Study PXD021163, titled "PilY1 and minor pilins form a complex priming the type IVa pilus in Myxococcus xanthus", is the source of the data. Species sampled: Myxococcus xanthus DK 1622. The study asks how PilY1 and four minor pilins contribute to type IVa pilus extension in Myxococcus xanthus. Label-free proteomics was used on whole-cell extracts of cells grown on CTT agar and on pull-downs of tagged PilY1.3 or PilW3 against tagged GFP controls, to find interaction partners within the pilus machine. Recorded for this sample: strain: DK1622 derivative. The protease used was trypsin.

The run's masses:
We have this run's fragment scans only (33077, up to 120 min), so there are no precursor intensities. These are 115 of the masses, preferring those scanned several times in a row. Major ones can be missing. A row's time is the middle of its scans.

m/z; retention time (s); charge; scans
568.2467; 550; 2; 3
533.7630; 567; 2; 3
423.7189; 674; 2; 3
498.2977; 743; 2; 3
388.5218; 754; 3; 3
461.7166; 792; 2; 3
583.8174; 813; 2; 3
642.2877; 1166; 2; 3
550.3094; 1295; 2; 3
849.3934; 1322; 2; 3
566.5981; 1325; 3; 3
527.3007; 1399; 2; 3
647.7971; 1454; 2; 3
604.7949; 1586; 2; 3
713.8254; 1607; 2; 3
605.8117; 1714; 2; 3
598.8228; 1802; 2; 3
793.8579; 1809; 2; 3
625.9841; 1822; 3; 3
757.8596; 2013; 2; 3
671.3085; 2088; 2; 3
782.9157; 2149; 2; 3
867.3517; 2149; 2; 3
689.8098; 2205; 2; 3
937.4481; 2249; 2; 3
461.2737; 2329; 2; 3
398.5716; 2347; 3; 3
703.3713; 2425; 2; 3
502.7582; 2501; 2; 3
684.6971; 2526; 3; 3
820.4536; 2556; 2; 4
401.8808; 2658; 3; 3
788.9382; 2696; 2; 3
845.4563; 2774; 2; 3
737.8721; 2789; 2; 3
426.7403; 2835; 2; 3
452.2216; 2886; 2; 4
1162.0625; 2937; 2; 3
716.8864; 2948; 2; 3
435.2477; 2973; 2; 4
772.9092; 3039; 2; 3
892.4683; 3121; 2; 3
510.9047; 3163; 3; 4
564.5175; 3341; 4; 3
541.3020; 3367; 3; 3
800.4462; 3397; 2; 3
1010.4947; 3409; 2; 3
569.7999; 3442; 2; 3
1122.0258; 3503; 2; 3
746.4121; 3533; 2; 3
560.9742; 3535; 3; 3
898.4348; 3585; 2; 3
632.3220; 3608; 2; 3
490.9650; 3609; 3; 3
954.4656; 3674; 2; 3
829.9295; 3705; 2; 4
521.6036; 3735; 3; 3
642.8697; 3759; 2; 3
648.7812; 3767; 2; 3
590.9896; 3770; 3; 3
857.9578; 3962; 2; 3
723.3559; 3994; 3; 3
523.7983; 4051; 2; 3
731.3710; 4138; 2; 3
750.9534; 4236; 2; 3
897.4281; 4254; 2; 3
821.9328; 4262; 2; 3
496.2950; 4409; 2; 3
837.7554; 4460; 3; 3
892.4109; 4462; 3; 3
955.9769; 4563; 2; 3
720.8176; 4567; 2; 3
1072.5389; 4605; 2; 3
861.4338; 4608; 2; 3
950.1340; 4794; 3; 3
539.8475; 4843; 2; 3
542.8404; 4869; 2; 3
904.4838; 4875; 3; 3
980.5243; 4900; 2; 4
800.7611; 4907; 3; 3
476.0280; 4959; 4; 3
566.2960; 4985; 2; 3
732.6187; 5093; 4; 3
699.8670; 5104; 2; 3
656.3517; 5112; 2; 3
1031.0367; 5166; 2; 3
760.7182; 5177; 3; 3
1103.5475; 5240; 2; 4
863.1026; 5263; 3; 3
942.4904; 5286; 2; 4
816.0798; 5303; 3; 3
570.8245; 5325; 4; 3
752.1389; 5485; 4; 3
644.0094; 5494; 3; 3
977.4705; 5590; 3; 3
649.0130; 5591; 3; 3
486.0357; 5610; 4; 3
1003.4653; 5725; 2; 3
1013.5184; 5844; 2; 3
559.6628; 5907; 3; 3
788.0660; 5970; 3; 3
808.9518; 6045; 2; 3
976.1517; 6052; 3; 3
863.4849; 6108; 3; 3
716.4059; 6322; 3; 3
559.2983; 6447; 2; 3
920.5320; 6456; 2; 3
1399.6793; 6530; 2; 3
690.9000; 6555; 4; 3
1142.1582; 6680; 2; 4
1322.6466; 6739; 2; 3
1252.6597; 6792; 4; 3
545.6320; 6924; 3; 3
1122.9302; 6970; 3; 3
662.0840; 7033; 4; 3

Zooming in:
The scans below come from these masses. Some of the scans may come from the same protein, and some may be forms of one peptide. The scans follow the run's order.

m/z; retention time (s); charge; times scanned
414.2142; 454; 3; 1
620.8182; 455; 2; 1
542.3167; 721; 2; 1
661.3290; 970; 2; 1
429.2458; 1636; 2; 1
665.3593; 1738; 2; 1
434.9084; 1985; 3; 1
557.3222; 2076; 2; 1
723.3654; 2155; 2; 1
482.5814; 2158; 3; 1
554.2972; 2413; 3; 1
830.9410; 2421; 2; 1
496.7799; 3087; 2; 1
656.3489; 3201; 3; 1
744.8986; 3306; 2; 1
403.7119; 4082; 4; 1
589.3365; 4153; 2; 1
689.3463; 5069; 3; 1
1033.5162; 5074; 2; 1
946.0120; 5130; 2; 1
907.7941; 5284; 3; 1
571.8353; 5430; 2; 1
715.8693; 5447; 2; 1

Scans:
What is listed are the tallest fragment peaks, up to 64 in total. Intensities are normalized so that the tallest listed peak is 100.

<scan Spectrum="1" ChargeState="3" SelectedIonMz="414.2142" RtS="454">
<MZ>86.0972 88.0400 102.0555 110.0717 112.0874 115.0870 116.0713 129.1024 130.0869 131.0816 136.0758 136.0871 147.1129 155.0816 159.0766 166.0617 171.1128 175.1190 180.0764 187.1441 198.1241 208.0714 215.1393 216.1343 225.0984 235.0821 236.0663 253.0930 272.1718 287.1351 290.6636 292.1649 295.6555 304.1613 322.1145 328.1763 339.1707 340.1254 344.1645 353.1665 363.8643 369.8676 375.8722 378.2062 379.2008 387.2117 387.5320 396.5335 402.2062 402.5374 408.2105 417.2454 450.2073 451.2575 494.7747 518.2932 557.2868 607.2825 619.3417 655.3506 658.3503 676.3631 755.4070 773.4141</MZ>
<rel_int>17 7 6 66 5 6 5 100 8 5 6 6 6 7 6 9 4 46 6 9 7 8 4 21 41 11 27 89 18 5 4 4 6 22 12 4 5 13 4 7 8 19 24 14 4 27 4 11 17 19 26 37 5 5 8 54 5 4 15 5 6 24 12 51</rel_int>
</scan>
Marked peaks: imm. L/I at 86.0972 | a1 at 88.0400 | imm. E at 102.0555 | imm. H at 110.0717 | imm. R-NH3 at 112.0874 | int. GT-CO at 131.0816 | int. PG at 155.0816 | int. GT at 159.0766 | y1 at 175.1190 | int. TL-CO at 187.1441 | int. SK-H2O at 198.1241 | int. TL at 215.1393 | int. SK at 216.1343 | a2 at 225.0984 | b2-H2O at 235.0821 | b2 at 253.0930 | y2-NH3 at 287.1351 | y2 at 304.1613 | b3-H2O at 322.1145 | b3 at 340.1254 | b7-H2O 2+ at 353.1665 | y10 3+ at 375.8722 | y7-H2O 2+ at 378.2062 | y7 2+ at 387.2117 | precursor-H2O 3+ at 408.2105 | y3 at 417.2454 | b4-H2O at 450.2073 | y8 2+ at 451.2575 | y9 2+ at 494.7747 | y4 at 518.2932 | y5 at 619.3417 | y6-H2O at 658.3503 | y6 at 676.3631 | y7-H2O at 755.4070 | y7 at 773.4141
Assignment: DHSKPGTTLER
Posterior probability: 99%
Source protein: Aldose 1-epimerase family protein (MXAN_5892, Q1CZZ4)

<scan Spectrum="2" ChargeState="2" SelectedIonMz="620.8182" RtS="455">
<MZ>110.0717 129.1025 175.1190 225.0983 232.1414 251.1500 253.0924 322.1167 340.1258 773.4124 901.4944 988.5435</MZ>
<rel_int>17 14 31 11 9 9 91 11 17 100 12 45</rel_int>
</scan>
The same neutral mass as scan 1, at another charge and at about the same time. The peaks in common include scan 1's b2, b3, y1 and y7.
Marked peaks: imm. H at 110.0717 | y1 at 175.1190 | a2 at 225.0983 | b2 at 253.0924 | b3-H2O at 322.1167 | b3 at 340.1258 | y7 at 773.4124 | y8 at 901.4944 | y9 at 988.5435
Assignment: DHSKPGTTLER
Posterior probability: 90%
Source protein: Aldose 1-epimerase family protein (MXAN_5892, Q1CZZ4)

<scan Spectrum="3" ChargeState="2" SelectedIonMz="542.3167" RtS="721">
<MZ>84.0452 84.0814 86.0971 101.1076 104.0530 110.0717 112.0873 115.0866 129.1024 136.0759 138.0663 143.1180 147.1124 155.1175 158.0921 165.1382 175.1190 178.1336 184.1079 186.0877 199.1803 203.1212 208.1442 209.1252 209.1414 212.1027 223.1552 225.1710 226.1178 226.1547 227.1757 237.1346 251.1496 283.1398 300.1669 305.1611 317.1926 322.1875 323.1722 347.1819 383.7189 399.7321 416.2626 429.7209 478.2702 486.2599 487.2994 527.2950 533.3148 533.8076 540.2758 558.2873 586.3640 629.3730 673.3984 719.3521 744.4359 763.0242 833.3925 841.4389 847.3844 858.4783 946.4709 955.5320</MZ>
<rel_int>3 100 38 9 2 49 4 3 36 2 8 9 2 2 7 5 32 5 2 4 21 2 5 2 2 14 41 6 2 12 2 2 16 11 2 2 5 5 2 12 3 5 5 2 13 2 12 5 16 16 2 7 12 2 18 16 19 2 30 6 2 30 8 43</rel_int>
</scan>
Marked peaks: imm. K-NH3 at 84.0814 | a1 at 101.1076 | imm. R-NH3 at 112.0873 | y1-NH3 at 158.0921 | y1 at 175.1190 | b2-H2O at 208.1442 | b2-NH3 at 209.1252 | b2 at 226.1547 | int. PNA at 283.1398 | y3-NH3 at 300.1669 | y3 at 317.1926 | b3-H2O at 322.1875 | b3-NH3 at 323.1722 | y4 at 416.2626 | y10 2+ at 478.2702 | y5 at 487.2994 | precursor-H2O 2+ at 533.3148 | precursor-NH3 2+ at 533.8076 | int. PNASVA at 540.2758 | y6 at 586.3640 | y7 at 673.3984 | y8 at 744.4359 | y9 at 858.4783 | y10 at 955.5320
Assignment: KPNASVAVAAR
Posterior probability: 99%
Source protein: Phosphate acyltransferase (plsX, Q1D9B1)

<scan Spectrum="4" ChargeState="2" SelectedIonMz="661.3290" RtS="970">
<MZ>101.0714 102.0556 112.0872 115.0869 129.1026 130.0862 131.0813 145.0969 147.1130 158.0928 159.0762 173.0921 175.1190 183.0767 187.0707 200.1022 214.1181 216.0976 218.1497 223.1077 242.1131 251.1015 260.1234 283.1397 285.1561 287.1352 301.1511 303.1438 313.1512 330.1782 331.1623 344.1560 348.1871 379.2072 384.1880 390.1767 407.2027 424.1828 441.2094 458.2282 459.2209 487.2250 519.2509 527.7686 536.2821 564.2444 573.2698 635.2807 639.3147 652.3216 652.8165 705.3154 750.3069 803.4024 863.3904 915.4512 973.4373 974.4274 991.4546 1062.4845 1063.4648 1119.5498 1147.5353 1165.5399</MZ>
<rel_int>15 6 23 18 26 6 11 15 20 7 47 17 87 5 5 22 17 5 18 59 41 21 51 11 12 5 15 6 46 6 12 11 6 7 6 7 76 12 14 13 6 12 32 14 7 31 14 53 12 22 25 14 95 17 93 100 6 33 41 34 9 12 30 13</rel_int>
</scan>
Marked peaks: imm. E at 102.0556 | imm. R-NH3 at 112.0872 | y1-NH3 at 158.0928 | y1 at 175.1190 | int. GTG at 216.0976 | a2 at 223.1077 | b2 at 251.1015 | y2-NH3 at 287.1352 | y3-NH3 at 344.1560 | a3 at 379.2072 | b3-NH3 at 390.1767 | b3 at 407.2027 | y9 2+ at 458.2282 | b4-NH3 at 487.2250 | y5 at 519.2509 | y10-NH3 2+ at 527.7686 | y10 2+ at 536.2821 | precursor-H2O 2+ at 652.3216 | precursor-NH3 2+ at 652.8165 | y7 at 705.3154 | b7 at 803.4024 | y9 at 915.4512 | b11 at 1147.5353
Assignment: SYRPLGEGTGER
Posterior probability: 90%
Source protein: Sigma-54 dependent transcriptional regulator (MXAN_5680, Q1D0K5)
Probable co-eluting peptide: TGTAQLDAGC[+57.0215]EAK (2+, m/z 661.30): y1 at 147.1130 | b2 at 159.0762 | y2 at 218.1497 | b3 at 260.1234 | b4 at 331.1623 | b5 at 459.2209 | y5 at 564.2444 | y6 at 635.2807 | y7 at 750.3069 | y8 at 863.3904 | y9 at 991.4546 | y10 at 1062.4845

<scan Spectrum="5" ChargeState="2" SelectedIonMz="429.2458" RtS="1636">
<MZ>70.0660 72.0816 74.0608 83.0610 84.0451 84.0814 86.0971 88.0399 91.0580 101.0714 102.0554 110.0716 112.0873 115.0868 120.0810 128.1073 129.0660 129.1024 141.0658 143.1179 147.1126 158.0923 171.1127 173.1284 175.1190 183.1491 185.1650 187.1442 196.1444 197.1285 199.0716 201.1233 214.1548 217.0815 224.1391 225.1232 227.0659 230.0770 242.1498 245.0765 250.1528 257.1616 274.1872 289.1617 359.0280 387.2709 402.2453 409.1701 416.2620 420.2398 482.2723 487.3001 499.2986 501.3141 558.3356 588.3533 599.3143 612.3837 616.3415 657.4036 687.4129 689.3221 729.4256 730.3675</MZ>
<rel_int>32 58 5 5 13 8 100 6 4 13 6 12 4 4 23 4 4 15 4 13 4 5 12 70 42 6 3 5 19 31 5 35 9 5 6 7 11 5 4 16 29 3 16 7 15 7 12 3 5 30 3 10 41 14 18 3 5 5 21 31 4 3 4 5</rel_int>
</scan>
Marked peaks: imm. V at 72.0816 | imm. Q-NH3 at 84.0451 | imm. L/I at 86.0971 | imm. D at 88.0399 | a1 at 101.0714 | imm. R-NH3 at 112.0873 | y1-NH3 at 158.0923 | y1 at 175.1190 | a2 at 214.1548 | b2-H2O at 224.1391 | b2-NH3 at 225.1232 | b2 at 242.1498 | y2-NH3 at 257.1616 | y2 at 274.1872 | y3 at 387.2709 | precursor-H2O 2+ at 420.2398 | y4 at 501.3141 | y5-NH3 at 599.3143 | y5 at 616.3415 | y6 at 729.4256
Assignment: QLDNIVR
Posterior probability: 99%
Source protein: Sigma-54 dependent transcriptional regulator (MXAN_5680, Q1D0K5)
Probable co-eluting peptide: TVVAAGLAR (2+, m/z 429.26): b2 at 201.1233 | y4 at 416.2620 | y5 at 487.3001 | y6 at 558.3356 | y7 at 657.4036

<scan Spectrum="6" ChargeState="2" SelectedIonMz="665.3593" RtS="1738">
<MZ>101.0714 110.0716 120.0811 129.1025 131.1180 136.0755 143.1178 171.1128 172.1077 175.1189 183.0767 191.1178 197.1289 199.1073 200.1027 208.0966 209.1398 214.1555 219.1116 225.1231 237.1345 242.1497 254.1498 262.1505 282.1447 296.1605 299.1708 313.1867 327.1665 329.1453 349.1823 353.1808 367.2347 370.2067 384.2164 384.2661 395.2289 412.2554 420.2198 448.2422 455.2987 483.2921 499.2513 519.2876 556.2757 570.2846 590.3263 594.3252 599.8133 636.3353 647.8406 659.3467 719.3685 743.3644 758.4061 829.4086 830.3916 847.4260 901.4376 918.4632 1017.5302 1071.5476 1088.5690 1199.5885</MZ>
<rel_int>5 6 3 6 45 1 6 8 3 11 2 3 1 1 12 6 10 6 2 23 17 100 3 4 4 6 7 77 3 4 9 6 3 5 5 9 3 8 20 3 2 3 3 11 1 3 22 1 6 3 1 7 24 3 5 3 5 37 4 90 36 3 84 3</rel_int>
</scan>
Marked peaks: imm. Q at 101.0714 | int. AV-CO at 143.1178 | int. AV at 171.1128 | int. QA-CO at 172.1077 | y1 at 175.1189 | int. QA at 200.1027 | a2 at 214.1555 | b2-NH3 at 225.1231 | b2 at 242.1497 | y2 at 262.1505 | b3-NH3 at 296.1605 | int. QAV at 299.1708 | b3 at 313.1867 | int. AQE at 329.1453 | y3 at 349.1823 | int. QAVA at 370.2067 | b4-NH3 at 395.2289 | b4 at 412.2554 | y4 at 420.2198 | a5 at 455.2987 | b5 at 483.2921 | y5 at 519.2876 | y6 at 590.3263 | b6-NH3 at 594.3252 | y12-H2O 2+ at 599.8133 | y7 at 719.3685 | y8-H2O at 829.4086 | y8-NH3 at 830.3916 | y8 at 847.4260 | y9-NH3 at 901.4376 | y9 at 918.4632 | y10 at 1017.5302 | y11-NH3 at 1071.5476 | y11 at 1088.5690
Assignment: LQAVAQEAVASSR
Posterior probability: 99%
Source protein: Sigma-54 dependent transcriptional regulator (MXAN_5680, Q1D0K5)

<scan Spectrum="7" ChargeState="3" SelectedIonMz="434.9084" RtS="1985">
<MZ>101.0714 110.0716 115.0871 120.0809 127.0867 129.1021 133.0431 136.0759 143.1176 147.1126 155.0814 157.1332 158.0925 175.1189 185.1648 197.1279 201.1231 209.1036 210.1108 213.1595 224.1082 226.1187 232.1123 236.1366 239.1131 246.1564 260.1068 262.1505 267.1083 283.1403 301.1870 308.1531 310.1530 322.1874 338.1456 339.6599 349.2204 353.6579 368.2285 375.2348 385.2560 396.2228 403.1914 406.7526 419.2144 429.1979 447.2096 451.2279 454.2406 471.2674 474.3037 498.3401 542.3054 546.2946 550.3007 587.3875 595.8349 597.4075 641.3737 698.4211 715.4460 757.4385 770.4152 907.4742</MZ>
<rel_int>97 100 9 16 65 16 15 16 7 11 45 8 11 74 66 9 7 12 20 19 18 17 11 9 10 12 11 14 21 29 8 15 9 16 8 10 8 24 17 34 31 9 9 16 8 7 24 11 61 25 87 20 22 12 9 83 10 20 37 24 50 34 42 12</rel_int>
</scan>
Marked peaks: imm. H at 110.0716 | imm. C(cam) at 133.0431 | y1-NH3 at 158.0925 | y1 at 175.1189 | b2 at 209.1036 | b4 2+ at 224.1082 | b3 at 310.1530 | b6 2+ at 353.6579 | y3-NH3 at 368.2285 | y3 at 385.2560 | b7 2+ at 403.1914 | a4 at 419.2144 | b4-H2O at 429.1979 | b4 at 447.2096 | y4 at 498.3401 | y5 at 597.4075 | y6 at 757.4385
Assignment: HATHVC[+57.0215]VLPLR
Posterior probability: 99%
Source protein: Sigma-54 dependent transcriptional regulator (MXAN_5680, Q1D0K5)

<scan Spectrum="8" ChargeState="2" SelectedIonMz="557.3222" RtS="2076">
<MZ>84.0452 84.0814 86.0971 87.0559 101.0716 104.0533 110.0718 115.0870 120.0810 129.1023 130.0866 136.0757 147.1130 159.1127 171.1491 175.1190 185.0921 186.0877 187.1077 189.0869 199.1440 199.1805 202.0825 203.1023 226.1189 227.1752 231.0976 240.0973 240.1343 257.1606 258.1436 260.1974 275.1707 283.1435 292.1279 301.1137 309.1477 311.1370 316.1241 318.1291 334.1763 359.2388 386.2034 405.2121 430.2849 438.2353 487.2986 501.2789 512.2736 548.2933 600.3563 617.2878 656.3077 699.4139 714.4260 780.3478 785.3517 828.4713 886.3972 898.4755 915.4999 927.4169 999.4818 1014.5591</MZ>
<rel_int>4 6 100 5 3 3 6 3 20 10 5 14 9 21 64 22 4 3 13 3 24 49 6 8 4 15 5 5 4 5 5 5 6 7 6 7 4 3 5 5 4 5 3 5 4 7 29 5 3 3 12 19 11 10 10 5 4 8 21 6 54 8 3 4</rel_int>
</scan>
Marked peaks: imm. L/I at 86.0971 | imm. N at 87.0559 | int. VS-CO at 159.1127 | a2 at 171.1491 | y1 at 175.1190 | int. VS at 187.1077 | b2 at 199.1440 | int. SN at 202.0825 | int. SNN at 316.1241 | y3 at 359.2388 | y5 at 487.2986 | y7 at 714.4260 | y8 at 828.4713 | y9-NH3 at 898.4755 | y9 at 915.4999
Assignment: VVSNNLGAAIR
Posterior probability: 99%
Source protein: Phosphate acyltransferase (plsX, Q1D9B1)
Probable co-eluting peptide: LLTESMYQK (2+, m/z 556.79): y1 at 147.1130 | b2 at 227.1752 | y2 at 275.1707 | y3 at 438.2353 | y5 at 656.3077 | y6 at 785.3517 | y7 at 886.3972 | y8 at 999.4818

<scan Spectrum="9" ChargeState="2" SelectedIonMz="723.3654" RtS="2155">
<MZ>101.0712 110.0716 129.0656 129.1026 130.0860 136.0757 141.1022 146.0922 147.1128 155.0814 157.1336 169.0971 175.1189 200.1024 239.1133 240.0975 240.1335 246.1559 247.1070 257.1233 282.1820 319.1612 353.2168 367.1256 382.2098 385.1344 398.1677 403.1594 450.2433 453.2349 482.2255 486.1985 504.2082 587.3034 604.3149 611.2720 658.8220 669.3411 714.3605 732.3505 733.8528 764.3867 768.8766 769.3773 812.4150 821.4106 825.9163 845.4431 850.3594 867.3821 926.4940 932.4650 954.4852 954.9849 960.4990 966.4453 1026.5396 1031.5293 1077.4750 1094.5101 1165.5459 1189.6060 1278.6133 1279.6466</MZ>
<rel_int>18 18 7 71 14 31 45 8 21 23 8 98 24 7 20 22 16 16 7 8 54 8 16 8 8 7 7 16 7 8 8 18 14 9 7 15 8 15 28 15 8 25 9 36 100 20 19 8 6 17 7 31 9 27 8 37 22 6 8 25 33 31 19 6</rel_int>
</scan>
Marked peaks: a1 at 101.0712 | imm. H at 110.0716 | imm. Y at 136.0757 | y1 at 175.1189 | b2-H2O at 239.1133 | b2-NH3 at 240.0975 | y2 at 246.1559 | b2 at 257.1233 | b3-NH3 at 403.1594 | y4 at 450.2433 | b4-NH3 at 504.2082 | y5 at 587.3034 | precursor-H2O 2+ at 714.3605 | y7 at 812.4150 | y9 at 1026.5396 | y10 at 1189.6060
Assignment: QQYTLPQHGFAR
Posterior probability: 99%
Source protein: Aldose 1-epimerase family protein (MXAN_5892, Q1CZZ4)

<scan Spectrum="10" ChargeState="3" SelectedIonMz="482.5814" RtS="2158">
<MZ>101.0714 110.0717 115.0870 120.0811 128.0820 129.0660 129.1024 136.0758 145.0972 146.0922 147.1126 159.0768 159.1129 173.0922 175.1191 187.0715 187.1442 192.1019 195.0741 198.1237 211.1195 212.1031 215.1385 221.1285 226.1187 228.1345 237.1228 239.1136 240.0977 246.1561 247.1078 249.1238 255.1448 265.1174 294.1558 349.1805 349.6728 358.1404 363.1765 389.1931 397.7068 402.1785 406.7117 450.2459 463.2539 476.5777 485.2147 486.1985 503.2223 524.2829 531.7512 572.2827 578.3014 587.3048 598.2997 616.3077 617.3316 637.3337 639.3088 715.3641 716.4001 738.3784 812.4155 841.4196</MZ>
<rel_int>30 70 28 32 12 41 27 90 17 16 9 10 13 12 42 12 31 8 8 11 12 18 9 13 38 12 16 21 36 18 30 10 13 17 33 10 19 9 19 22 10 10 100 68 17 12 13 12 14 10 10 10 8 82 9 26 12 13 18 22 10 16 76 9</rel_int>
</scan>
The same neutral mass as scan 9, in a different charge state and at about the same time. Shared peaks include scan 9's y1, y2, y4, y5 and y7.
Marked peaks: a1 at 101.0714 | imm. H at 110.0717 | imm. F at 120.0811 | imm. Y at 136.0758 | y1 at 175.1191 | int. TL-CO at 187.1442 | int. PQ-CO at 198.1237 | int. TL at 215.1385 | int. PQ at 226.1187 | int. YT-CO at 237.1228 | b2-H2O at 239.1136 | b2-NH3 at 240.0977 | y2 at 246.1561 | int. YT-H2O at 247.1078 | int. YT at 265.1174 | y5 2+ at 294.1558 | y6-NH3 2+ at 349.6728 | int. PQH at 363.1765 | b3-H2O at 402.1785 | y7 2+ at 406.7117 | y4 at 450.2459 | y8 2+ at 463.2539 | precursor-H2O 3+ at 476.5777 | b4-H2O at 503.2223 | y5 at 587.3048 | b5-H2O at 616.3077 | y6 at 715.3641 | y7 at 812.4155 | b7-H2O at 841.4196
Assignment: QQYTLPQHGFAR
Posterior probability: 99%
Source protein: Aldose 1-epimerase family protein (MXAN_5892, Q1CZZ4)

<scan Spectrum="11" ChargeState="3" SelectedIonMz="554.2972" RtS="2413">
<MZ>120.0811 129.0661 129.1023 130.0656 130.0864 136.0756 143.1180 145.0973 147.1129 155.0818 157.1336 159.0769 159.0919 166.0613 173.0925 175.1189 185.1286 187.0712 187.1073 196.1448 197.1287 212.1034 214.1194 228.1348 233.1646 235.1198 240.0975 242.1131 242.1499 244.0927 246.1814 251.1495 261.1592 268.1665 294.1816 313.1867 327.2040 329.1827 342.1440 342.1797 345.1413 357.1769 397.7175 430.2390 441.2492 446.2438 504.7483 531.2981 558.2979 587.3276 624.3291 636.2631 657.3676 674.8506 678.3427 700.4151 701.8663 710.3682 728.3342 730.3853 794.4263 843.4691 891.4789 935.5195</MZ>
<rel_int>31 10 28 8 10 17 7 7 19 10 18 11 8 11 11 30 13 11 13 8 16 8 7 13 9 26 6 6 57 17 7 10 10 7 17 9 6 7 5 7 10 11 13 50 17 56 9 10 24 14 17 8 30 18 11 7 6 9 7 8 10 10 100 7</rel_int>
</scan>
Marked peaks: b2 at 129.0661 | int. AT-CO at 145.0973 | int. PG at 155.0818 | int. AL-CO at 157.1336 | int. TG at 159.0769 | int. AT at 173.0925 | y1 at 175.1189 | int. AL at 185.1286 | int. GE at 187.0712 | int. VQ at 228.1348 | int. PH at 235.1198 | b3 at 242.1499 | int. GEG at 244.0927 | int. GLP at 268.1665 | b4 at 313.1867 | y6 2+ at 329.1827 | int. TGEG at 345.1413 | int. GEGL at 357.1769 | y7 2+ at 397.7175 | y4 at 430.2390 | y8 2+ at 446.2438 | y10 2+ at 531.2981 | y5 at 558.2979 | y12 2+ at 624.3291 | y6 at 657.3676 | y13 2+ at 674.8506 | y14 2+ at 710.3682 | y7 at 794.4263 | y8 at 891.4789
Assignment: GALATGEGLPHVQPGTR
Posterior probability: 99%
Source protein: Aldose 1-epimerase family protein (MXAN_5892, Q1CZZ4)

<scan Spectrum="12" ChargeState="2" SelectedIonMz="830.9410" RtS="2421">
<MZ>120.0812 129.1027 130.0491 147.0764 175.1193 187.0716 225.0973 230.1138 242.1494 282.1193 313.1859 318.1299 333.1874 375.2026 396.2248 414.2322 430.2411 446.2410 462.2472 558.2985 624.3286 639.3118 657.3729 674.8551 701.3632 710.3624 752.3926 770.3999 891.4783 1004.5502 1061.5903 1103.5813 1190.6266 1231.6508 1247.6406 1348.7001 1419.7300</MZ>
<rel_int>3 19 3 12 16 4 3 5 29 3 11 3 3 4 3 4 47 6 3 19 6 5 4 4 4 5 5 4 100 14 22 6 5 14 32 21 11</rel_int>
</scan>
Same neutral mass as scan 11, at another charge and at about the same time. The peaks in common include that scan's y4, y5, y6, y8, y8 2+, y12 2+, y13 2+ and y14 2+.
Marked peaks: y1 at 175.1193 | int. GE at 187.0716 | int. ATG at 230.1138 | b3 at 242.1494 | b4 at 313.1859 | y3 at 333.1874 | b5-H2O at 396.2248 | b5 at 414.2322 | y4 at 430.2411 | y8 2+ at 446.2410 | int. PHVQ at 462.2472 | y5 at 558.2985 | y12 2+ at 624.3286 | b8-H2O at 639.3118 | y6 at 657.3729 | y13 2+ at 674.8551 | y14-H2O 2+ at 701.3632 | y14 2+ at 710.3624 | b9-H2O at 752.3926 | b9 at 770.3999 | y8 at 891.4783 | y9 at 1004.5502 | y10 at 1061.5903 | b12 at 1103.5813 | y11 at 1190.6266 | b13 at 1231.6508 | y12 at 1247.6406 | y13 at 1348.7001 | y14 at 1419.7300
Assignment: GALATGEGLPHVQPGTR
Posterior probability: 99%
Source protein: Aldose 1-epimerase family protein (MXAN_5892, Q1CZZ4)

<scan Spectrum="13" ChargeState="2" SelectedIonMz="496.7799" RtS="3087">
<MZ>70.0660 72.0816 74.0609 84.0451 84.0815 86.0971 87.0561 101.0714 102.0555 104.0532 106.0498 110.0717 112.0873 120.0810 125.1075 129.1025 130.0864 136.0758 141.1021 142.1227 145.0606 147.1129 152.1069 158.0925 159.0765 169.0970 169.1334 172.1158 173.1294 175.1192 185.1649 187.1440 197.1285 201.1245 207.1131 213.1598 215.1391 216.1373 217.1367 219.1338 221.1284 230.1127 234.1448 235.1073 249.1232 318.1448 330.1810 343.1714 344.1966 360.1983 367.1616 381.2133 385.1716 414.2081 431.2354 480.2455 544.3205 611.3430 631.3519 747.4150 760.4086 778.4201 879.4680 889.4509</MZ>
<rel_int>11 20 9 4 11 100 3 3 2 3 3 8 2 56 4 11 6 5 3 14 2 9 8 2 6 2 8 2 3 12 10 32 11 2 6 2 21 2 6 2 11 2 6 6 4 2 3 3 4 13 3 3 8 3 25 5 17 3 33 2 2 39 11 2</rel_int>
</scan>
Marked peaks: imm. T at 74.0609 | imm. Q-NH3 at 84.0451 | imm. L/I at 86.0971 | imm. Q at 101.0714 | imm. R-NH3 at 112.0873 | imm. F at 120.0810 | y1-NH3 at 158.0925 | int. SL-CO at 173.1294 | y1 at 175.1192 | a2 at 187.1440 | b2-H2O at 197.1285 | int. SL at 201.1245 | int. FS-CO at 207.1131 | b2 at 215.1391 | int. TF-CO at 221.1284 | int. FS at 235.1073 | int. TF at 249.1232 | y3-NH3 at 343.1714 | b3-H2O at 344.1966 | y3 at 360.1983 | y4-NH3 at 414.2081 | y4 at 431.2354 | y5 at 544.3205 | y6 at 631.3519 | y7-H2O at 760.4086 | y7 at 778.4201 | y8 at 879.4680
Assignment: LTFSLAGQR
Posterior probability: 99%
Source protein: Aldose 1-epimerase family protein (MXAN_5892, Q1CZZ4)

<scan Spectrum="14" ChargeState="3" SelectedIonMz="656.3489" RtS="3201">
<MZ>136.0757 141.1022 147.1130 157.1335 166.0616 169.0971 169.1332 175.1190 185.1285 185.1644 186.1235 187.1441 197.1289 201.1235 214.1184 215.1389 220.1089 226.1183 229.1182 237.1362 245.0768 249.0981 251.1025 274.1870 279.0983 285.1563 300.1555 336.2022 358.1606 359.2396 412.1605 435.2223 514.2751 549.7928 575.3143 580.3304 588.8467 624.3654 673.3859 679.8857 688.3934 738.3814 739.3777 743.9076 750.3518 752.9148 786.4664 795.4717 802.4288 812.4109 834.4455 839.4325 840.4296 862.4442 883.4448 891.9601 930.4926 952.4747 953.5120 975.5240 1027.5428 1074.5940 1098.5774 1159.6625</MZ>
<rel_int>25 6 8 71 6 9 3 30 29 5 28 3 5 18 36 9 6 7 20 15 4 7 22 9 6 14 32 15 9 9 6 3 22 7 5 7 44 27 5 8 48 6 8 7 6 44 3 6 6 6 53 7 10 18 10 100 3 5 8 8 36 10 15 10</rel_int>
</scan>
Marked peaks: imm. Y at 136.0757 | int. AP-CO at 141.1022 | a2 at 157.1335 | int. AP at 169.0971 | y1 at 175.1190 | b2 at 185.1285 | int. LD-CO at 201.1235 | int. APG at 226.1183 | int. LD at 229.1182 | int. DY-CO at 251.1025 | int. DY at 279.0983 | b3 at 300.1555 | y3 at 359.2396 | y11-NH3 2+ at 580.3304 | y11 2+ at 588.8467 | y12 2+ at 624.3654 | y13-NH3 2+ at 679.8857 | y13 2+ at 688.3934 | y14-H2O 2+ at 743.9076 | y14 2+ at 752.9148 | y7 at 795.4717 | y15 2+ at 834.4455 | b16 2+ at 840.4296 | y16-NH3 2+ at 883.4448 | y16 2+ at 891.9601 | y11-NH3 at 1159.6625
Assignment: ALDYEQAPGARPLPEALR
Posterior probability: 99%
Source protein: Sigma-54 dependent transcriptional regulator (MXAN_5680, Q1D0K5)

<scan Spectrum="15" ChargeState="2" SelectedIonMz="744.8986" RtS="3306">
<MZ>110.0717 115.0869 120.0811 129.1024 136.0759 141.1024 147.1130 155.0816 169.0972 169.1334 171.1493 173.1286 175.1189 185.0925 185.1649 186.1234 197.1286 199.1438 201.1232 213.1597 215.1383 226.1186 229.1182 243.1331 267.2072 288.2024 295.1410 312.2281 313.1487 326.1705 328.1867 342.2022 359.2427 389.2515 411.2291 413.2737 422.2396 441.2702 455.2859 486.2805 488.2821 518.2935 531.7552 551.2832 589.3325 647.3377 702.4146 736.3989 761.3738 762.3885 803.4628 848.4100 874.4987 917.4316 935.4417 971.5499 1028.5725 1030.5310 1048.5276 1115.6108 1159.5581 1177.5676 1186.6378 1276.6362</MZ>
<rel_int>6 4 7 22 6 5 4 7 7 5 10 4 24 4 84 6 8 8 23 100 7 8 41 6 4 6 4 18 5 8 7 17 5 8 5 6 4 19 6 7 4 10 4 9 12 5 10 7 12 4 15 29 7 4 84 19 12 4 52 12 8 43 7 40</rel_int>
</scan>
Marked peaks: int. VV-CO at 171.1493 | int. LS-CO at 173.1286 | y1 at 175.1189 | a2 at 185.1649 | int. TL-H2O at 197.1286 | int. VV at 199.1438 | int. LS at 201.1232 | b2 at 213.1597 | int. TL at 215.1383 | int. VE at 229.1182 | int. EL at 243.1331 | y2 at 288.2024 | b3 at 312.2281 | int. VVE at 328.1867 | int. VEL at 342.2022 | y3 at 389.2515 | a4 at 413.2737 | b4 at 441.2702 | y4 at 518.2935 | y5 at 647.3377 | y6 at 761.3738 | y7 at 848.4100 | y8-H2O at 917.4316 | y8 at 935.4417 | y9 at 1048.5276 | y10-H2O at 1159.5581 | y10 at 1177.5676 | y11 at 1276.6362
Assignment: LVVELSSNEETLR
Posterior probability: 99%
Source protein: Aldose 1-epimerase family protein (MXAN_5892, Q1CZZ4)

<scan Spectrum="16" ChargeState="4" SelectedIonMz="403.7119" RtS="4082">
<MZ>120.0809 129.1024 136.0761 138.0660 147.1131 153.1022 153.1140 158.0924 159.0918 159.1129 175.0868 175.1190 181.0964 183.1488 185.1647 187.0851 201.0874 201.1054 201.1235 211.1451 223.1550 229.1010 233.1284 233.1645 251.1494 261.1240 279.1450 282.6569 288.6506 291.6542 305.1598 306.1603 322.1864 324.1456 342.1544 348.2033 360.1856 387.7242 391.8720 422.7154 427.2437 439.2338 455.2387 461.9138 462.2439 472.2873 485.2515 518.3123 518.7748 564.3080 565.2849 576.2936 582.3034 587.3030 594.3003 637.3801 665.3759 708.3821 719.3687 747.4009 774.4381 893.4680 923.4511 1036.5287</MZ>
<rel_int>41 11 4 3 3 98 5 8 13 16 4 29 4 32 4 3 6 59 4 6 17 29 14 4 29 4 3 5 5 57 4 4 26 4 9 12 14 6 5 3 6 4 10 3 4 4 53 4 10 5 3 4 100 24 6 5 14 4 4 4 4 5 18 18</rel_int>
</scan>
Marked peaks: imm. F at 120.0809 | imm. Y at 136.0761 | y1-NH3 at 158.0924 | y1 at 175.1190 | int. PL-CO at 183.1488 | a2 at 201.1054 | int. PL at 211.1451 | int. LH-CO at 223.1550 | b2 at 229.1010 | int. PY-CO at 233.1284 | int. LH at 251.1494 | int. PY at 261.1240 | b5 2+ at 288.6506 | y4 2+ at 291.6542 | y2-NH3 at 305.1598 | y2 at 322.1864 | int. GFH at 342.1544 | int. PLH at 348.2033 | y5 2+ at 360.1856 | y9 3+ at 391.8720 | b4 at 439.2338 | int. HLGF at 455.2387 | y11 3+ at 461.9138 | y11 3+ isotope at 462.2439 | y3 at 485.2515 | int. PLHLG at 518.3123 | y8 2+ at 518.7748 | y4-NH3 at 565.2849 | b5 at 576.2936 | y4 at 582.3034 | y9 2+ at 587.3030 | int. PLHLGF at 665.3759 | y5 at 719.3687 | b8 at 893.4680 | y7 at 923.4511 | y8 at 1036.5287
Assignment: PMPLHLGFHPYFR
Posterior probability: 99%
Source protein: Aldose 1-epimerase family protein (MXAN_5892, Q1CZZ4)

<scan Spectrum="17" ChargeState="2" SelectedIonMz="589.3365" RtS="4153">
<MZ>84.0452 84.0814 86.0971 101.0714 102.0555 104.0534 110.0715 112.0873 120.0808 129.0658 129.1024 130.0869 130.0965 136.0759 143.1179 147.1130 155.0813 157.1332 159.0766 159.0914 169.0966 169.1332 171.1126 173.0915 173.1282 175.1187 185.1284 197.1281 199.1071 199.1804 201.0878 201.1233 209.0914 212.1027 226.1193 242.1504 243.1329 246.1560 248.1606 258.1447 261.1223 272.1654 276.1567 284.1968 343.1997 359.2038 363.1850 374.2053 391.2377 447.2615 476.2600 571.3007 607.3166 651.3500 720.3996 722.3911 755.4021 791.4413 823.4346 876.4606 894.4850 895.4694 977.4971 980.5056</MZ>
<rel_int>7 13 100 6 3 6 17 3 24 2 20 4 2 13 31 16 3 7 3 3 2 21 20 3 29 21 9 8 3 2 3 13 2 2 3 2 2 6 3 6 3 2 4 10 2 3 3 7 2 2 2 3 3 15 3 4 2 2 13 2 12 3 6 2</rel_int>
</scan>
Marked peaks: imm. K-NH3 at 84.0814 | imm. L/I at 86.0971 | imm. M at 104.0534 | y1-H2O at 129.1024 | y1-NH3 at 130.0869 | imm. Y at 136.0759 | a2 at 143.1179 | y1 at 147.1130 | int. AT-H2O at 155.0813 | int. LA-CO at 157.1332 | int. AP at 169.0966 | b2 at 171.1126 | int. AT at 173.0915 | int. LA at 185.1284 | int. PY at 261.1223 | b3 at 284.1968 | int. PYL at 374.2053 | y3 at 391.2377 | y5 at 651.3500 | y6 at 722.3911 | y7 at 823.4346 | y8-H2O at 876.4606
Assignment: GILATAPYLMK
Posterior probability: 99%
Source protein: Membrane protein (MXAN_3169, Q1D7K1)

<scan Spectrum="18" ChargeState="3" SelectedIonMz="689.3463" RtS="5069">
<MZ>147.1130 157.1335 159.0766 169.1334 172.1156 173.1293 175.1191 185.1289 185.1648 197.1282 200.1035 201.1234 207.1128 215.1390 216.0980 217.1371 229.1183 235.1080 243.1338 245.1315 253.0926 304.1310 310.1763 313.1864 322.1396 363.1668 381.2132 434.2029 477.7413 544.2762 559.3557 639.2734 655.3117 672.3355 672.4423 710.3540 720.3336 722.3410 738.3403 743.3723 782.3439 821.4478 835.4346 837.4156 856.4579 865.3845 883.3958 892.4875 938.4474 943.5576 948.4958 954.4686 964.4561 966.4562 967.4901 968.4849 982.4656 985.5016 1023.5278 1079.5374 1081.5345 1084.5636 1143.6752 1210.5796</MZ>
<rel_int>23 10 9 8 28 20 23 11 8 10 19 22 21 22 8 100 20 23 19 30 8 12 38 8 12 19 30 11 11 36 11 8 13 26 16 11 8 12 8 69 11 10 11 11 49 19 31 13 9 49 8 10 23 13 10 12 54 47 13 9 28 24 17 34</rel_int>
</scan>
Marked peaks: y1 at 147.1130 | int. LA-CO at 157.1335 | int. TV-CO at 173.1293 | int. LA at 185.1289 | int. AQ at 200.1035 | int. TV at 201.1234 | int. YA-CO at 207.1128 | int. LE-CO at 215.1390 | a2 at 217.1371 | int. VE at 229.1183 | int. YA at 235.1080 | int. LE at 243.1338 | b2 at 245.1315 | int. HD at 253.0926 | y2 at 310.1763 | int. LAQ at 313.1864 | int. AQY at 363.1668 | y3 at 381.2132 | int. AQYA at 434.2029 | y4 at 544.2762 | y5-NH3 at 655.3117 | y5 at 672.3355 | y6 at 743.3723 | b7 at 782.3439 | y7 at 856.4579 | b8-H2O at 865.3845 | b8 at 883.3958 | a9 at 954.4686 | b9-H2O at 964.4561 | y8-H2O at 967.4901 | b9 at 982.4656 | y8 at 985.5016 | b10 at 1081.5345 | y9 at 1084.5636 | b11 at 1210.5796
Assignment: MLEGVHDTVVELAQYAYK
Posterior probability: 99%
Source protein: Phosphate acyltransferase (plsX, Q1D9B1)

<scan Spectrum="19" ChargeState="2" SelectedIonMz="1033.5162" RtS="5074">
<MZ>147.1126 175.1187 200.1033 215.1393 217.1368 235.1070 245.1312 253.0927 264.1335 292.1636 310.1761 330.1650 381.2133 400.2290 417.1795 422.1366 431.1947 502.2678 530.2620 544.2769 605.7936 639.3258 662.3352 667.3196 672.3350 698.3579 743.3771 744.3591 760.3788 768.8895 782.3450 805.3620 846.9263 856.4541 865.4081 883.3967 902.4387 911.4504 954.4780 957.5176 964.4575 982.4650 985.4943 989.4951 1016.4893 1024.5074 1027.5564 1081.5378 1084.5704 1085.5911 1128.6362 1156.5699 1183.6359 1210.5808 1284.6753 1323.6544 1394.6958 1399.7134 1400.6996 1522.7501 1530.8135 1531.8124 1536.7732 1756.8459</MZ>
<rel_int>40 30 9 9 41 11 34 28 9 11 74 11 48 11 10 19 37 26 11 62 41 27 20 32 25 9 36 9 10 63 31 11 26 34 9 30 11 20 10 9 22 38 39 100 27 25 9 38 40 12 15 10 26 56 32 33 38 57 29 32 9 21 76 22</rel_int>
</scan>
Same neutral mass as scan 18, in a different charge state and at about the same time. Shared peaks include scan 18's y2, y3, y4, y5, y6, y7, y8 and y9.
Marked peaks: y1 at 147.1126 | int. AQ at 200.1033 | a2 at 217.1368 | int. YA at 235.1070 | b2 at 245.1312 | int. HD at 253.0927 | y2-H2O at 292.1636 | y2 at 310.1761 | y3 at 381.2133 | b4 at 431.1947 | a5 at 502.2678 | b5 at 530.2620 | y4 at 544.2769 | b11 2+ at 605.7936 | a6 at 639.3258 | b12 2+ at 662.3352 | b6 at 667.3196 | y5 at 672.3350 | y6 at 743.3771 | y13-NH3 2+ at 760.3788 | y13 2+ at 768.8895 | b7 at 782.3450 | y15 2+ at 846.9263 | y7 at 856.4541 | b8 at 883.3967 | y16-H2O 2+ at 902.4387 | y16 2+ at 911.4504 | b9-H2O at 964.4575 | b9 at 982.4650 | y8 at 985.4943 | precursor-H2O 2+ at 1024.5074 | b10 at 1081.5378 | y9 at 1084.5704 | y10 at 1183.6359 | b11 at 1210.5808 | y11 at 1284.6753 | b12 at 1323.6544 | b13 at 1394.6958 | y12 at 1399.7134 | b14 at 1522.7501 | y13 at 1536.7732 | b16 at 1756.8459
Assignment: MLEGVHDTVVELAQYAYK
Posterior probability: 99%
Source protein: Phosphate acyltransferase (plsX, Q1D9B1)

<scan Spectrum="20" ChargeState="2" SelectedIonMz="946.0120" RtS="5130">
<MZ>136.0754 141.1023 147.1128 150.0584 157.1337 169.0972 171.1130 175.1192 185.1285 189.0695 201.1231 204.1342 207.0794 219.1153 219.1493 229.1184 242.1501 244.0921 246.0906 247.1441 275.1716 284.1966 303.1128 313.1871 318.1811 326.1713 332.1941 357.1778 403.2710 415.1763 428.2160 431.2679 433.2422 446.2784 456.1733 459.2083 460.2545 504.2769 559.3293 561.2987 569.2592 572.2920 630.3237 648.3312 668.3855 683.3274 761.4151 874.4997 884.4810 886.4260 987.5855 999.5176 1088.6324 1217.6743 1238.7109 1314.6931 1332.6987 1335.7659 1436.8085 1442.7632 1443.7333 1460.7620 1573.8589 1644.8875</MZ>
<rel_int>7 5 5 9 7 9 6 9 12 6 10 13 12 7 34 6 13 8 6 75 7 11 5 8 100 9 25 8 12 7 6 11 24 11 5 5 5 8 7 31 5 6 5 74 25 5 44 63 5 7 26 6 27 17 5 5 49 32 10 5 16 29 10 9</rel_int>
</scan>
Marked peaks: y1 at 147.1128 | int. AL-CO at 157.1337 | int. AL at 185.1285 | int. IS at 201.1231 | y2 at 204.1342 | a2 at 219.1493 | int. LQ at 242.1501 | int. QD at 244.0921 | b2 at 247.1441 | y3 at 275.1716 | int. ALQ at 313.1871 | b3 at 318.1811 | y4 at 332.1941 | int. LQD at 357.1778 | a4 at 403.2710 | int. ALQD at 428.2160 | b4 at 431.2679 | y5 at 433.2422 | int. DETI at 459.2083 | int. FALQ at 460.2545 | y6 at 504.2769 | b5 at 559.3293 | y7 at 561.2987 | y8-H2O at 630.3237 | y8 at 648.3312 | y9 at 761.4151 | y10 at 874.4997 | b8-H2O at 886.4260 | y11 at 987.5855 | b9-H2O at 999.5176 | y12 at 1088.6324 | y13 at 1217.6743 | y14-H2O at 1314.6931 | y14 at 1332.6987 | y15-NH3 at 1443.7333 | y15 at 1460.7620 | y17 at 1644.8875
Assignment: VFALQDETILISGATGAGK
Posterior probability: 99%
Source protein: Sigma-54 dependent transcriptional regulator (MXAN_5680, Q1D0K5)

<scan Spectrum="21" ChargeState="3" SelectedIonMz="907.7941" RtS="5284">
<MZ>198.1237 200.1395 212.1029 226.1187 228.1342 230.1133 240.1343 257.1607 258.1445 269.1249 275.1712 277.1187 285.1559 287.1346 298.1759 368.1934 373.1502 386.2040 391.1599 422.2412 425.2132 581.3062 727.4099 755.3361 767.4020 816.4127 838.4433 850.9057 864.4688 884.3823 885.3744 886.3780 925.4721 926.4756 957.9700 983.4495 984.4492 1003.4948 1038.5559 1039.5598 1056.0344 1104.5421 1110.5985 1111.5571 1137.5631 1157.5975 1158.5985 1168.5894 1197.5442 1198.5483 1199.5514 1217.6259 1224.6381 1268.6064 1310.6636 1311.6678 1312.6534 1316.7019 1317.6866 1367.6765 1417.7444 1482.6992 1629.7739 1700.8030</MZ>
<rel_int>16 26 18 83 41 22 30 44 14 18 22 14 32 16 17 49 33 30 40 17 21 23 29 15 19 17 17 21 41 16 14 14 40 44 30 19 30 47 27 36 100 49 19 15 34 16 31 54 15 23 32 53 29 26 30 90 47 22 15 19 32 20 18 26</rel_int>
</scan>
Marked peaks: int. GPA at 226.1187 | b3-H2O at 240.1343 | y2-NH3 at 257.1607 | b3 at 258.1445 | int. GTQ-H2O at 269.1249 | int. GTQ at 287.1346 | int. PVT at 298.1759 | b4-H2O at 368.1934 | b4 at 386.2040 | int. PQPV at 422.2412 | y7 at 727.4099 | y16 2+ at 850.9057 | y8 at 864.4688 | y18 2+ at 957.9700 | y20 2+ at 1056.0344 | y21-NH3 2+ at 1111.5571 | y11 at 1137.5631 | y22 2+ at 1168.5894 | y12 at 1268.6064 | y13 at 1367.6765 | y14 at 1482.6992 | y15 at 1629.7739 | y16 at 1700.8030
Assignment: VGTQPQPVTIAFDVMGTDHGPAEVVR
Posterior probability: 99%
Source protein: Phosphate acyltransferase (plsX, Q1D9B1)
Probable co-eluting peptide: NLGLTVLTGATQGEWVR (2+, m/z 907.99): b2 at 228.1342 | b3 at 285.1559 | y9 at 1003.4948 | y10 at 1104.5421 | y11 at 1217.6259 | y12 at 1316.7019 | y13 at 1417.7444

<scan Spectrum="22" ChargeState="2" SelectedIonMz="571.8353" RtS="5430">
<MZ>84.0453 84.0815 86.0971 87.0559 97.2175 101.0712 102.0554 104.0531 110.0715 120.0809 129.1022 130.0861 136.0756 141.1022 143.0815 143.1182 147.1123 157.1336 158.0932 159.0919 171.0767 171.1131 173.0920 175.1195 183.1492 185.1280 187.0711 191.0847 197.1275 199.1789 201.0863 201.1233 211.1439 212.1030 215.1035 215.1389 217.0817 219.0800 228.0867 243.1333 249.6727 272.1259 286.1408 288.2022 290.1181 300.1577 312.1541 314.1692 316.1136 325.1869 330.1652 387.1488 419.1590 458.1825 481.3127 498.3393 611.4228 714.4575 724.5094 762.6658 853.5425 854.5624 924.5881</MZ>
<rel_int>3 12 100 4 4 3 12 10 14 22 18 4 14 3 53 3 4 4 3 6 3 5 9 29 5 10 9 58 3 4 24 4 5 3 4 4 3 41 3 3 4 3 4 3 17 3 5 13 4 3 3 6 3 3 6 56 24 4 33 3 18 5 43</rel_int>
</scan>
Marked peaks: imm. E-H2O at 84.0453 | imm. L/I at 86.0971 | imm. E at 102.0554 | imm. M at 104.0531 | y1-NH3 at 158.0932 | int. AE-CO at 173.0920 | y1 at 175.1195 | int. LP-CO at 183.1492 | a2 at 191.0847 | int. AE at 201.0863 | int. LP at 211.1439 | int. EL-CO at 215.1389 | b2 at 219.0800 | int. EL at 243.1333 | y2 at 288.2022 | b3 at 290.1181 | int. AEL at 314.1692 | b4 at 419.1590 | y4-NH3 at 481.3127 | y4 at 498.3393 | y5 at 611.4228 | y6 at 724.5094 | y7 at 853.5425 | y8 at 924.5881
Assignment: SMAELLPILR
Posterior probability: 99%
Source protein: Sigma-54 dependent transcriptional regulator (MXAN_5680, Q1D0K5)

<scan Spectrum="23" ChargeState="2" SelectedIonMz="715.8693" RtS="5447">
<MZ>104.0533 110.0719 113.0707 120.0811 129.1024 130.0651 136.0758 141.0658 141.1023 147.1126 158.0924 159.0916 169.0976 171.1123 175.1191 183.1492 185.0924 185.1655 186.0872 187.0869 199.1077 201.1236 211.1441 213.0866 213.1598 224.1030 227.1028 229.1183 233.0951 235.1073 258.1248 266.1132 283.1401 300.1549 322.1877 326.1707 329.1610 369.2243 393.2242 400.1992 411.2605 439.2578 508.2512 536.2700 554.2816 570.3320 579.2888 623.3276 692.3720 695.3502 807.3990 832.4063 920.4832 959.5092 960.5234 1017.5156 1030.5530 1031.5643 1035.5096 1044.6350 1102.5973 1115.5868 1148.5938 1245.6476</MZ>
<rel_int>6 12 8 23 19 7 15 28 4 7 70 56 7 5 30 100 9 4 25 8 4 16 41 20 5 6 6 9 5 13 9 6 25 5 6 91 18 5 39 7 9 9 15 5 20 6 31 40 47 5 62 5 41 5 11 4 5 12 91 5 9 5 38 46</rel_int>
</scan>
Marked peaks: imm. F at 120.0811 | int. AP-CO at 141.1023 | a2 at 158.0924 | int. AP at 169.0976 | y1 at 175.1191 | int. PL-CO at 183.1492 | b2 at 186.0872 | int. LD-CO at 201.1236 | int. PL at 211.1441 | int. LD at 229.1183 | b3-NH3 at 266.1132 | b3 at 283.1401 | int. DLA at 300.1549 | y2 at 322.1877 | int. PLD at 326.1707 | y3 at 393.2242 | int. PLDL at 439.2578 | y4 at 508.2512 | int. PLDLD at 554.2816 | y5 at 579.2888 | y11 2+ at 623.3276 | y6 at 692.3720 | y7 at 807.3990 | y8 at 920.4832 | y9 at 1035.5096 | y10 at 1148.5938 | y11 at 1245.6476
Assignment: NAPLDLDLADAFR
Posterior probability: 99%
Source protein: Sigma-54 dependent transcriptional regulator (MXAN_5680, Q1D0K5)

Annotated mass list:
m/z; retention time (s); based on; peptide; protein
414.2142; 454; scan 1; DHSKPGTTLER; Aldose 1-epimerase family protein (Q1CZZ4)
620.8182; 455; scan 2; DHSKPGTTLER; Aldose 1-epimerase family protein (Q1CZZ4)
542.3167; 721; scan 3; KPNASVAVAAR; plsX
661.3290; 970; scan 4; SYRPLGEGTGER; Sigma-54 dependent transcriptional regulator (Q1D0K5)
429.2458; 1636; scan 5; QLDNIVR; Sigma-54 dependent transcriptional regulator (Q1D0K5)
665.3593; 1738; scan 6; LQAVAQEAVASSR; Sigma-54 dependent transcriptional regulator (Q1D0K5)
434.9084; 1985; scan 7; HATHVC[+57.0215]VLPLR; Sigma-54 dependent transcriptional regulator (Q1D0K5)
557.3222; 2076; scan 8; VVSNNLGAAIR; plsX
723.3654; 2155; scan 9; QQYTLPQHGFAR; Aldose 1-epimerase family protein (Q1CZZ4)
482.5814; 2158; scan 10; QQYTLPQHGFAR; Aldose 1-epimerase family protein (Q1CZZ4)
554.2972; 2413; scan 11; GALATGEGLPHVQPGTR; Aldose 1-epimerase family protein (Q1CZZ4)
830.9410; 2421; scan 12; GALATGEGLPHVQPGTR; Aldose 1-epimerase family protein (Q1CZZ4)
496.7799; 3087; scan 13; LTFSLAGQR; Aldose 1-epimerase family protein (Q1CZZ4)
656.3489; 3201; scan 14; ALDYEQAPGARPLPEALR; Sigma-54 dependent transcriptional regulator (Q1D0K5)
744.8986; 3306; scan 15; LVVELSSNEETLR; Aldose 1-epimerase family protein (Q1CZZ4)
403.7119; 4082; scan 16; PMPLHLGFHPYFR; Aldose 1-epimerase family protein (Q1CZZ4)
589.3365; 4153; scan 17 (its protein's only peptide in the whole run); GILATAPYLMK; Membrane protein (Q1D7K1) (rests on one peptide)
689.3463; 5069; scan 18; MLEGVHDTVVELAQYAYK; plsX
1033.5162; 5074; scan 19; MLEGVHDTVVELAQYAYK; plsX
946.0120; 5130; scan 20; VFALQDETILISGATGAGK; Sigma-54 dependent transcriptional regulator (Q1D0K5)
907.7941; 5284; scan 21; VGTQPQPVTIAFDVMGTDHGPAEVVR; plsX
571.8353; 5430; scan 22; SMAELLPILR; Sigma-54 dependent transcriptional regulator (Q1D0K5)
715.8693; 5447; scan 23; NAPLDLDLADAFR; Sigma-54 dependent transcriptional regulator (Q1D0K5)

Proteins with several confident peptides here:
- Scans 1, 2, 9, 10, 11, 12, 13, 15 and 16: 6 peptides of Aldose 1-epimerase family protein (MXAN_5892, Q1CZZ4). These scans cover residues 82-93, 107-119, 129-137, 151-163, 208-218 and 257-273 of its 282 residues.
- Scans 3, 8, 18, 19 and 21: 4 peptides of Phosphate acyltransferase (plsX, Q1D9B1). These scans cover residues 2-27, 86-96, 251-268 and 330-340 of its 345 residues.
- Scans 4, 5, 6, 7, 14, 20, 22 and 23: 8 peptides of Sigma-54 dependent transcriptional regulator (MXAN_5680, Q1D0K5). These scans cover residues 122-134, 233-243, 310-338, 424-435, 525-531, 558-575 and 589-601 of its 667 residues.